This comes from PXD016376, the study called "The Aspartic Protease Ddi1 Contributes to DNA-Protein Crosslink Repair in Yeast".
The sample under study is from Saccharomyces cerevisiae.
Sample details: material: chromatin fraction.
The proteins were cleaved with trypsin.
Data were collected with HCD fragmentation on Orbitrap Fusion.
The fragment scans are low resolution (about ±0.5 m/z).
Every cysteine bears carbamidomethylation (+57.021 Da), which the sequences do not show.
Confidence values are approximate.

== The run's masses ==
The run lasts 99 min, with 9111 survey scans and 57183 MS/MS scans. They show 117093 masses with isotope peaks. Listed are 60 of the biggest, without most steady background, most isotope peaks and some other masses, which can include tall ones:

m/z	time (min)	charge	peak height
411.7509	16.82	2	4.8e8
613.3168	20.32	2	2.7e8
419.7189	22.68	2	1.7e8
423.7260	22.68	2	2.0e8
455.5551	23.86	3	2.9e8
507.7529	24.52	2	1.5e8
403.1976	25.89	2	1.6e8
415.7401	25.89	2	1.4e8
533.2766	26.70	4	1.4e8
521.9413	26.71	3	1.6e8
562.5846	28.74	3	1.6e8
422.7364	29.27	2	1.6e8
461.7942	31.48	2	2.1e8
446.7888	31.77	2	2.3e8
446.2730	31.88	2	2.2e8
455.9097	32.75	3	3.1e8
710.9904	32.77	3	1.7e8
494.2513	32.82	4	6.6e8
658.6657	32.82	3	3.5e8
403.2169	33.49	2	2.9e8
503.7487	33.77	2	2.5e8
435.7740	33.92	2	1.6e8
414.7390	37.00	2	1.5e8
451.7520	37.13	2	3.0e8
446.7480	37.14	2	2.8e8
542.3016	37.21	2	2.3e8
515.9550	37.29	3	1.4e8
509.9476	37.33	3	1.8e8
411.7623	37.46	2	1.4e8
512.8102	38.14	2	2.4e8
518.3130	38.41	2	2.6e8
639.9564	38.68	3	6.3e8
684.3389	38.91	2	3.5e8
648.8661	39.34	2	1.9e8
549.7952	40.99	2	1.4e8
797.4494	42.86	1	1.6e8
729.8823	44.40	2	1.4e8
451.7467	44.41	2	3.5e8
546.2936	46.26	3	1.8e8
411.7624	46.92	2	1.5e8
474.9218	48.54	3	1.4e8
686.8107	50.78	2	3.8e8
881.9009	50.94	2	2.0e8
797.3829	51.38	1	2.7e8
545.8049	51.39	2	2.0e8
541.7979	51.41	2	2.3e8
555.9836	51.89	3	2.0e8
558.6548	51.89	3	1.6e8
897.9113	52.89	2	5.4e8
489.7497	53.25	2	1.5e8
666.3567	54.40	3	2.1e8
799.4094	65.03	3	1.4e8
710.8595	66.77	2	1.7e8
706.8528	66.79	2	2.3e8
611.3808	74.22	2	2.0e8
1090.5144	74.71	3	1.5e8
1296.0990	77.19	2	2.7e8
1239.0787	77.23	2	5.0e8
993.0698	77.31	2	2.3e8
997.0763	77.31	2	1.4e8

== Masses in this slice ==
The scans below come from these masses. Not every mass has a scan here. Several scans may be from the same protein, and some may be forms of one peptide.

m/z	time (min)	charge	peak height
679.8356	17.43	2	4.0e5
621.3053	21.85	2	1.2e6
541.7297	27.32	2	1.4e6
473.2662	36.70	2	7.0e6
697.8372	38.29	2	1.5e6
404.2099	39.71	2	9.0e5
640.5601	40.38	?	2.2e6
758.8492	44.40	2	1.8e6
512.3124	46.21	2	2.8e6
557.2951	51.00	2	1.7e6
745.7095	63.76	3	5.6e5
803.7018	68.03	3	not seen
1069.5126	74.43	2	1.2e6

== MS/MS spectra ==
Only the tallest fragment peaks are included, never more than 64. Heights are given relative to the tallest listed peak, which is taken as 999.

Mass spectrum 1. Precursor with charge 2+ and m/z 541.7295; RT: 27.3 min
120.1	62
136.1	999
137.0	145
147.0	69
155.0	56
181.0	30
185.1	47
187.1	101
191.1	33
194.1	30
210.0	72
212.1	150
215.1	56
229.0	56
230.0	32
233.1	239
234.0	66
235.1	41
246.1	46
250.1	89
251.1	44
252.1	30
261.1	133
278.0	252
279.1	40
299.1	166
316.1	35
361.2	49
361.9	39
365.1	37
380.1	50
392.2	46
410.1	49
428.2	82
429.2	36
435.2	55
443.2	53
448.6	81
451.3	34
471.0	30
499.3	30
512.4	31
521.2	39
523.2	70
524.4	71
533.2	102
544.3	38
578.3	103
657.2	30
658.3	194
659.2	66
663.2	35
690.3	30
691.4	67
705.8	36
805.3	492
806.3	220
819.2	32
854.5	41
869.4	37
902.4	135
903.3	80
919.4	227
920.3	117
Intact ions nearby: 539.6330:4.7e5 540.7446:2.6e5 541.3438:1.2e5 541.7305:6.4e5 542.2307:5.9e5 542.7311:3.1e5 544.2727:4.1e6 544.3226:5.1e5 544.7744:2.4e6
Call: YNFDDESGK(+8) (prob. 0.99)
From: DNA-directed RNA polymerase I subunit RPA190 (RPA190, P10964)
Identified fragments: 120.1 (imm F), 155.0 (y1), 212.1 (y2), 250.1 (a2), 261.1 (b2-NH3), 278.0 (b2), 299.1 (y3), 410.1 (y4-H2O), 428.2 (y4), 523.2 (b4-NH3), 658.3 (y6), 659.2 (y6 M+1), 805.3 (y7), 806.3 (y7 M+1), 902.4 (y8-NH3), 903.3 (y8-NH3 M+1), 919.4 (y8), 920.3 (y8 M+1)

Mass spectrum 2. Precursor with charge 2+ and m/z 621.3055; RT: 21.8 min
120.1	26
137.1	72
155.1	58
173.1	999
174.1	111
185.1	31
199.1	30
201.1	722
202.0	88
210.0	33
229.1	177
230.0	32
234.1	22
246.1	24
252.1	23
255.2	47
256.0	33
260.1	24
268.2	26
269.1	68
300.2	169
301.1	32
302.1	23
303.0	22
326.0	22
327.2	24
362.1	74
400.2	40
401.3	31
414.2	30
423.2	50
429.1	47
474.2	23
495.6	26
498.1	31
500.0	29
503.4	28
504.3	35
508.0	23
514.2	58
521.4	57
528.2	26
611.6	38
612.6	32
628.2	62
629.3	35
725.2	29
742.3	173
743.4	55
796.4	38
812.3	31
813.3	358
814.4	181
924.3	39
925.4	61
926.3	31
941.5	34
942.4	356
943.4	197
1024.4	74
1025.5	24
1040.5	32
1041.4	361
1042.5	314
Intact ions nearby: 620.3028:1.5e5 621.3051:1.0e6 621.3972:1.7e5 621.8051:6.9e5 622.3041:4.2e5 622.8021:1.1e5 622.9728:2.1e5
Call: SIVEANNNMNK(+8) (prob. 0.99)
From: DNA-directed RNA polymerase I subunit RPA190 (RPA190, P10964)
Identified fragments: 137.1 (y1-H2O), 155.1 (y1), 173.1 (a2), 201.1 (b2), 252.1 (y2-NH3), 269.1 (y2), 300.2 (b3), 400.2 (y3), 429.1 (b4), 514.2 (y4), 628.2 (y5), 742.3 (y6), 743.4 (y6 M+1), 813.3 (y7), 814.4 (y7 M+1), 924.3 (y8-H2O), 925.4 (y8-NH3), 926.3 (y8-NH3 M+1), 942.4 (y8), 943.4 (y8 M+1), 1024.4 (y9-NH3), 1025.5 (y9-NH3 M+1), 1041.4 (y9)

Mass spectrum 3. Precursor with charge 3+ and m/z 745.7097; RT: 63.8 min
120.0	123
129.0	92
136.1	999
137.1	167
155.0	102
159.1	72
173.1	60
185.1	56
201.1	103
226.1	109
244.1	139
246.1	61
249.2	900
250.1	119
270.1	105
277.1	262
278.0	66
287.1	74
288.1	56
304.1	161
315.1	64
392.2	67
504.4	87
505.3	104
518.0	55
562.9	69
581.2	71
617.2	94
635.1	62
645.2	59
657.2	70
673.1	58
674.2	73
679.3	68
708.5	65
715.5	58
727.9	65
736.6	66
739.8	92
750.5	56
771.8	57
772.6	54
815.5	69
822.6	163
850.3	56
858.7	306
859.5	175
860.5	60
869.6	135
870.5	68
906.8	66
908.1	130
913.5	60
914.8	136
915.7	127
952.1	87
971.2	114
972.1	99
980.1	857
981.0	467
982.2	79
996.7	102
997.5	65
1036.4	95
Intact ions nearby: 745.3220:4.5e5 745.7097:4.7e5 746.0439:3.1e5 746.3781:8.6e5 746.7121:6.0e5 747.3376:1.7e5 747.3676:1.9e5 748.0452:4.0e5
Call: YLGSVSENFQDK(+8)LESFLDK(+8) (prob. 0.99)
From: DNA-directed RNA polymerase I subunit RPA190 (RPA190, P10964)
Identified fragments: 120.0 (imm F), 136.1 (imm Y), 155.0 (y1), 249.2 (a2), 270.1 (y2), 277.1 (b2), 617.2 (y5), 739.8 (precursor-H2O+++), 750.5 (y12++), 850.3 (b8), 858.7 (y14++), 908.1 (y15++), 980.1 (y17++), 1036.4 (y18++)

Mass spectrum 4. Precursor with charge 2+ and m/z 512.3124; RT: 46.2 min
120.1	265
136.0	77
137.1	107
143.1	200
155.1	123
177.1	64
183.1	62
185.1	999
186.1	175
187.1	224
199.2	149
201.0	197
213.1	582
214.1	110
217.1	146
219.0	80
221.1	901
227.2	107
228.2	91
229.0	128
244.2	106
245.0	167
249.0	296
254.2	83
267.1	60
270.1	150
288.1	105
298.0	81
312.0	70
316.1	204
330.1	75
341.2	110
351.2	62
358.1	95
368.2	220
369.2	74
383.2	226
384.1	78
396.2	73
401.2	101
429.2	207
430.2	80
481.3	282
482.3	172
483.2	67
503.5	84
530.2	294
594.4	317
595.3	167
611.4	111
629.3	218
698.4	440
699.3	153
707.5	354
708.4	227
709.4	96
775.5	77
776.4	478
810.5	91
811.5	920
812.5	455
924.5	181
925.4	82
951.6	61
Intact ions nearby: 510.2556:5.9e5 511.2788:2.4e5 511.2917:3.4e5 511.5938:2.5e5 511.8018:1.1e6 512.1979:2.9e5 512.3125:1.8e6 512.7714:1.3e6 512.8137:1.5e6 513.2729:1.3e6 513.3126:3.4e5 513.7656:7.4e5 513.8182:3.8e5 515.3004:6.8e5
Call: VLLSEVIDK(+8) (prob. 0.99)
From: DNA-directed RNA polymerase I subunit RPA190 (RPA190, P10964)
Identified fragments: 137.1 (y1-H2O), 155.1 (y1), 185.1 (a2), 213.1 (b2), 270.1 (y2), 383.2 (y3), 384.1 (y3 M+1), 396.2 (b4-NH3), 482.3 (y4), 483.2 (y4 M+1), 503.5 (precursor-H2O++), 611.4 (y5), 698.4 (y6), 699.3 (y6 M+1), 811.5 (y7), 812.5 (y7 M+1), 924.5 (y8), 925.4 (y8 M+1)

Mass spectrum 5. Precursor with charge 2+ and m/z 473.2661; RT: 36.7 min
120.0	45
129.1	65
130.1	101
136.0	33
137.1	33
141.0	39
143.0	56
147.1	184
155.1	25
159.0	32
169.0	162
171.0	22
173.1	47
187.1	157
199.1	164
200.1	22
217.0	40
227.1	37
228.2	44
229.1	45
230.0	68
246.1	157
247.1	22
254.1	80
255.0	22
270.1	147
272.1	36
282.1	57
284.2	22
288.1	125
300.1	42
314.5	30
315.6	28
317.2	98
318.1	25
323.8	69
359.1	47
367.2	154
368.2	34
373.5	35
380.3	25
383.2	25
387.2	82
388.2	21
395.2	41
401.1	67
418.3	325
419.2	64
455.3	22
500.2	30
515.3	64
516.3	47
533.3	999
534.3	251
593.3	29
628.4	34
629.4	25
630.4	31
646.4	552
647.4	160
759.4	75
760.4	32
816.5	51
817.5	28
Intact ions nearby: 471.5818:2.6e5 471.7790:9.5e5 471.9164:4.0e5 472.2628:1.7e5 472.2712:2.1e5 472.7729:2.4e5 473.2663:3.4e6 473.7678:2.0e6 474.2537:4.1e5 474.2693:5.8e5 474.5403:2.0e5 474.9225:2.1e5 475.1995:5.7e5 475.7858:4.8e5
Call: EGLIDTAVK (prob. 0.99)
From: DNA-directed RNA polymerase I subunit RPA190 (RPA190, P10964) (or a close relative)
Identified fragments: 129.1 (y1-H2O), 130.1 (y1-NH3), 147.1 (y1), 159.0 (a2), 169.0 (b2-H2O), 187.1 (b2), 228.2 (y2-H2O), 229.1 (y2-NH3), 246.1 (y2), 272.1 (a3), 282.1 (b3-H2O), 300.1 (b3), 317.2 (y3), 395.2 (b4-H2O), 418.3 (y4), 419.2 (y4 M+1), 515.3 (y5-H2O), 533.3 (y5), 534.3 (y5 M+1), 628.4 (y6-H2O), 646.4 (y6), 647.4 (y6 M+1), 759.4 (y7), 760.4 (y7 M+1), 816.5 (y8), 817.5 (y8 M+1)

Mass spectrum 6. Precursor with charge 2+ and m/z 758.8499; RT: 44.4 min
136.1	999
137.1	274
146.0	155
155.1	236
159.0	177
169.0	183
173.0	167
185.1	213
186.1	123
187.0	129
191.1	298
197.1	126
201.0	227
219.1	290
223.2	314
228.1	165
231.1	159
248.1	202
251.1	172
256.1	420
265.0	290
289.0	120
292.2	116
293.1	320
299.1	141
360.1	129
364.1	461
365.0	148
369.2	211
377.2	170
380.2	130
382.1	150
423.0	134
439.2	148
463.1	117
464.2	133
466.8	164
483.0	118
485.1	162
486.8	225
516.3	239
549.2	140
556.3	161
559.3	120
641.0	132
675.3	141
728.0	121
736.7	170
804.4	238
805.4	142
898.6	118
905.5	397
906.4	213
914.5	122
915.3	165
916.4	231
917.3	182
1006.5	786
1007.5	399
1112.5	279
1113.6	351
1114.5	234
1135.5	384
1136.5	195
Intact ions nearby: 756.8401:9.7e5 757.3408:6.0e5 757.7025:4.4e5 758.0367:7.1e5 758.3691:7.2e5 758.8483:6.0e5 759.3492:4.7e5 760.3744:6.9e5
Call: MSYETTCQFLTK(+8) (prob. 0.99)
From: DNA-directed RNA polymerase I subunit RPA190 (RPA190, P10964)
Identified fragments: 136.1 (imm Y), 155.1 (y1), 191.1 (a2), 201.0 (b2-H2O), 219.1 (b2), 256.1 (y2), 364.1 (b3-H2O), 365.0 (b3-H2O M+1), 369.2 (y3), 382.1 (b3), 516.3 (y4), 804.4 (y6), 805.4 (y6 M+1), 905.5 (y7), 906.4 (y7 M+1), 1006.5 (y8), 1007.5 (y8 M+1), 1135.5 (y9), 1136.5 (y9 M+1)

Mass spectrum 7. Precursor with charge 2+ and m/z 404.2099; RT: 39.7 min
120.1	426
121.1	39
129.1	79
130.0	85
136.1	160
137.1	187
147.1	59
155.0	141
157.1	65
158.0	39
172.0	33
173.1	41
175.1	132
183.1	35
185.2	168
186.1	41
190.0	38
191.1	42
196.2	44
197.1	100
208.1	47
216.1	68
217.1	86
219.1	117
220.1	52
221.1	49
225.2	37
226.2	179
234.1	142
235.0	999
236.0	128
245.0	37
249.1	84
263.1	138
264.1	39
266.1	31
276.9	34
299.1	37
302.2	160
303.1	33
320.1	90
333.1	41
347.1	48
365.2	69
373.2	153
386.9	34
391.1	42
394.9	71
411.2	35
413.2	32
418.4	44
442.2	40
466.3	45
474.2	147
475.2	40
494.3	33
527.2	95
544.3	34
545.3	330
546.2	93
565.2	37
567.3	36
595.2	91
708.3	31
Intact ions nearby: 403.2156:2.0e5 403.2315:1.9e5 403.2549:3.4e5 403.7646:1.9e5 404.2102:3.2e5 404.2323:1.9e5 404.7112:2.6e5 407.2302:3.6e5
Call: DFATFAK(+8) (prob. 0.99)
From: Diphosphomevalonate decarboxylase (MVD1, P32377)
Identified fragments: 120.1 (imm F), 137.1 (y1-H2O), 155.0 (y1), 208.1 (y2-H2O), 226.2 (y2), 235.0 (a2), 245.0 (b2-H2O), 263.1 (b2), 373.2 (y3), 474.2 (y4), 475.2 (y4 M+1), 527.2 (y5-H2O), 545.3 (y5), 546.2 (y5 M+1)

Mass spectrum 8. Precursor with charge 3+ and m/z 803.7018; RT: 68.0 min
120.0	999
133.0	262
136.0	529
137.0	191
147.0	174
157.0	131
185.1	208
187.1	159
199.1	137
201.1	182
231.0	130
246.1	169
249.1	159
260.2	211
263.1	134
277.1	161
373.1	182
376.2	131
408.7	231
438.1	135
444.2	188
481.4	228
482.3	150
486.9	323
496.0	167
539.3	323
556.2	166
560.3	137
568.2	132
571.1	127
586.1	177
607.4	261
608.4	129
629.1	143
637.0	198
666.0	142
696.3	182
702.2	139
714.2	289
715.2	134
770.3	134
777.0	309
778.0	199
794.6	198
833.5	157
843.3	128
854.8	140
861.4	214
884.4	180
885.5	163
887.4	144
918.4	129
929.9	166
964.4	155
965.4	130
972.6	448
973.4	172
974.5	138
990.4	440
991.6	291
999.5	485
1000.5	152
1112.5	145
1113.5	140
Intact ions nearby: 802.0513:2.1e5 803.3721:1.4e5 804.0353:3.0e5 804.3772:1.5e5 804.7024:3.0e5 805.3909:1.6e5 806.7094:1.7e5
Call: ESHMTQFEFCLDNYYALLK (prob. 0.99)
From: DNA-directed RNA polymerase I subunit RPA190 (RPA190, P10964)
Identified fragments: 120.0 (imm F), 136.0 (imm Y), 147.0 (y1), 199.1 (b2-H2O), 260.2 (y2), 444.2 (y4), 560.3 (b9-H2O++), 568.2 (b5-H2O), 607.4 (y5), 608.4 (y5 M+1), 637.0 (y10++), 696.3 (b6-H2O), 770.3 (y6), 861.4 (b7), 884.4 (y7), 990.4 (b8), 991.6 (b8 M+1), 999.5 (y8), 1000.5 (y8 M+1), 1112.5 (y9)

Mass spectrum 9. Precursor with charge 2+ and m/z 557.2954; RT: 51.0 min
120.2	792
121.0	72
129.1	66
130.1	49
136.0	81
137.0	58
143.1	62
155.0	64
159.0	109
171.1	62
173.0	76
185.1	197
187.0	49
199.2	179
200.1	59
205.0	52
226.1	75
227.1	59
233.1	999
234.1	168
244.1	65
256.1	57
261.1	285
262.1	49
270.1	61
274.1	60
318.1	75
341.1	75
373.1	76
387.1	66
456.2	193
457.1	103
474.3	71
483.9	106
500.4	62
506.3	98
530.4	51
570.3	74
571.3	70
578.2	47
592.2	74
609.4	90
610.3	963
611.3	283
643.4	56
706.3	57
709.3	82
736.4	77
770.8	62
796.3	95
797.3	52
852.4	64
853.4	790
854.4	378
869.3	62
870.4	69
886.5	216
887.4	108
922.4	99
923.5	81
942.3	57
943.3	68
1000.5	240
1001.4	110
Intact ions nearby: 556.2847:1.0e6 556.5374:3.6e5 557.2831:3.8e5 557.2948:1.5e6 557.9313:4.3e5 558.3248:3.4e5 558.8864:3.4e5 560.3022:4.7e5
Call: LFGSVPGWDK(+8) (prob. 0.99)
From: Diphosphomevalonate decarboxylase (MVD1, P32377)
Identified fragments: 120.2 (imm F), 155.0 (y1), 159.0 (imm W), 233.1 (a2), 261.1 (b2), 270.1 (y2), 318.1 (b3), 387.1 (b4-H2O), 456.2 (y3), 592.2 (y5-H2O), 610.3 (y5), 611.3 (y5 M+1), 709.3 (y6), 796.3 (y7), 797.3 (y7 M+1), 853.4 (y8), 854.4 (y8 M+1), 1000.5 (y9), 1001.4 (y9 M+1)

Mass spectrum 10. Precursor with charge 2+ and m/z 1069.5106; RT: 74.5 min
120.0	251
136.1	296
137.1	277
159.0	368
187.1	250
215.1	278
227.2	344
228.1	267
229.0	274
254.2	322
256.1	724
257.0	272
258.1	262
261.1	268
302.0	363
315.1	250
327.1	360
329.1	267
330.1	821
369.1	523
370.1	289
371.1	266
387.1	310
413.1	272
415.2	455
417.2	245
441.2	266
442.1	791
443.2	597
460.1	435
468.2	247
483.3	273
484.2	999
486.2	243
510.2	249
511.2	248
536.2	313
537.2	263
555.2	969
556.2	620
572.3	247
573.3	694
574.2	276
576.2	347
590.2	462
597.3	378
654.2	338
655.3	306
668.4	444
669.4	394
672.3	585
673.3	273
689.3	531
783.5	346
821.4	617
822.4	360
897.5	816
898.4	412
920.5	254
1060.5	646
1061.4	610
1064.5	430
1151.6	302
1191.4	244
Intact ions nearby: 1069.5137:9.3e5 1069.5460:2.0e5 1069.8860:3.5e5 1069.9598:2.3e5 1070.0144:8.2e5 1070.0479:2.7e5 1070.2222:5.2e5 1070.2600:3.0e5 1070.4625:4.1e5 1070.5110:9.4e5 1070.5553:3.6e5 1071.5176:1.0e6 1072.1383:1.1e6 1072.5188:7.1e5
Call: DADGTLVQFMYGGDAIDITK(+8) (prob. 0.99)
From: DNA-directed RNA polymerase I subunit RPA190 (RPA190, P10964)
Identified fragments: 120.0 (imm F), 136.1 (imm Y), 159.0 (a2), 187.1 (b2), 256.1 (y2), 302.0 (b3), 369.1 (y3), 442.1 (b5-H2O), 460.1 (b5), 484.2 (y4), 555.2 (b6-H2O), 573.3 (b6), 574.2 (b6 M+1), 597.3 (y5), 654.2 (b7-H2O), 668.4 (y6), 672.3 (b7), 673.3 (b7 M+1), 783.5 (y7 or y14++), 897.5 (y9), 898.4 (y9 M+1), 1191.4 (y11)

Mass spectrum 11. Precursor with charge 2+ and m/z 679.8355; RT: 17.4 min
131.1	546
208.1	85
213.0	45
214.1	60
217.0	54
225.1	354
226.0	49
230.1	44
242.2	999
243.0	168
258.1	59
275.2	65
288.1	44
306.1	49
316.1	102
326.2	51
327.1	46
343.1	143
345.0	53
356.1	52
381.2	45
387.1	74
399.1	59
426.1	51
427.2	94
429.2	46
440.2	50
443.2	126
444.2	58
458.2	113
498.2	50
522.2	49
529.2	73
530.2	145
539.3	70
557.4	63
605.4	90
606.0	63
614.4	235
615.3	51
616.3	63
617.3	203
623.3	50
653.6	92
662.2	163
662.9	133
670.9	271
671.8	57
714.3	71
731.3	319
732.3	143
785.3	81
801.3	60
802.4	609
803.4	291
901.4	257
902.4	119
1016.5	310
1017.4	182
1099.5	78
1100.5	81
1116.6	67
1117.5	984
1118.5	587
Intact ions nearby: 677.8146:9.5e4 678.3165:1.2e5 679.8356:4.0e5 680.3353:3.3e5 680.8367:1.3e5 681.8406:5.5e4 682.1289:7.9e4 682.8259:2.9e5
Call: LQTDVANSSSNSK(+8) (prob. 0.99)
From: DNA-directed RNA polymerase I subunit RPA190 (RPA190, P10964)
Identified fragments: 214.1 (a2), 225.1 (b2-NH3), 242.2 (y2 or b2), 326.2 (b3-NH3), 343.1 (b3), 356.1 (y3), 426.1 (y4-NH3), 440.2 (b4-H2O), 443.2 (y4), 458.2 (b4), 530.2 (y5), 539.3 (b5-H2O), 557.4 (b5), 614.4 (y12-H2O++), 617.3 (y6), 623.3 (y12++), 670.9 (precursor-H2O++), 731.3 (y7), 732.3 (y7 M+1), 785.3 (y8-NH3), 802.4 (y8), 803.4 (y8 M+1), 901.4 (y9), 902.4 (y9 M+1), 1016.5 (y10), 1017.4 (y10 M+1), 1100.5 (b11-NH3 or y11-NH3), 1117.5 (y11), 1118.5 (y11 M+1)

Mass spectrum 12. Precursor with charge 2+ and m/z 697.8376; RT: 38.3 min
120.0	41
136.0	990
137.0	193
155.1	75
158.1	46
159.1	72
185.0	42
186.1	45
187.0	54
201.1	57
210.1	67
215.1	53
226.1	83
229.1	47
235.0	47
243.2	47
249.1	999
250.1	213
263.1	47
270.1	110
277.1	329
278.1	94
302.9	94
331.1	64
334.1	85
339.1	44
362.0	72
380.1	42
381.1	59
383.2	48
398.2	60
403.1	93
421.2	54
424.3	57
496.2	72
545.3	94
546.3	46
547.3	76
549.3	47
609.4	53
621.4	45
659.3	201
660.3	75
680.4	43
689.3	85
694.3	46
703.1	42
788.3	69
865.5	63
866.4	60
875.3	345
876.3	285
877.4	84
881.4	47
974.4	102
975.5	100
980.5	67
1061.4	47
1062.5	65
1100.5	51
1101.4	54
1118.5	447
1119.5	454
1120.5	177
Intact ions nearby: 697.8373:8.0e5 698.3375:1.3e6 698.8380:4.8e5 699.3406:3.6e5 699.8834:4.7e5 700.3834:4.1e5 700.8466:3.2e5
Relative to scan 3, this peptide measures about 840.45 Da lighter. Recurring here: that scan's b2, y1 and y2.
Call: YLGSVSENFQDK(+8) (prob. 0.99)
From: DNA-directed RNA polymerase I subunit RPA190 (RPA190, P10964)
Identified fragments: 120.0 (imm F), 155.1 (y1), 249.1 (a2), 270.1 (y2), 277.1 (b2), 334.1 (b3), 380.1 (y3-H2O), 381.1 (y3-NH3), 398.2 (y3), 403.1 (b4-H2O), 421.2 (b4), 545.3 (y4), 546.3 (y4 M+1), 659.3 (y5), 660.3 (y5 M+1), 788.3 (y6), 875.3 (y7), 974.4 (y8), 1061.4 (y9), 1100.5 (y10-H2O), 1101.4 (y10-NH3), 1118.5 (y10)

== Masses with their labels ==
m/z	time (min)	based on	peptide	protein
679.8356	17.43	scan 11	LQTDVANSSSNSK(+8)	RPA190
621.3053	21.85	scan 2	SIVEANNNMNK(+8)	RPA190
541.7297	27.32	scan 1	YNFDDESGK(+8)	RPA190
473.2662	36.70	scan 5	EGLIDTAVK	RPA190 (or a close relative)
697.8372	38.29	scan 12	YLGSVSENFQDK(+8)	RPA190
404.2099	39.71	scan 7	DFATFAK(+8)	MVD1
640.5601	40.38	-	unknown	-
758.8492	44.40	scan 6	MSYETTCQFLTK(+8)	RPA190
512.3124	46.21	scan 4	VLLSEVIDK(+8)	RPA190
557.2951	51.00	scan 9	LFGSVPGWDK(+8)	MVD1
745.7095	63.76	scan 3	YLGSVSENFQDK(+8)LESFLDK(+8)	RPA190
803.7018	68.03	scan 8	ESHMTQFEFCLDNYYALLK	RPA190
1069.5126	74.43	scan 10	DADGTLVQFMYGGDAIDITK(+8)	RPA190

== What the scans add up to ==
- Scans 1, 2, 3, 4, 5, 6, 8, 10, 11 and 12: 10 peptides of DNA-directed RNA polymerase I subunit RPA190 (RPA190, P10964). These scans cover residues 1004-1012, 1040-1078, 1132-1150, 1261-1269, 1351-1363, 1431-1441, 1460-1468 and 1613-1624 of its 1664 residues. 1 of the peptides could also come from a close relative.
- Scans 7 and 9: 2 peptides of Diphosphomevalonate decarboxylase (MVD1, P32377). These scans cover residues 245-251 and 326-335 of its 396 residues.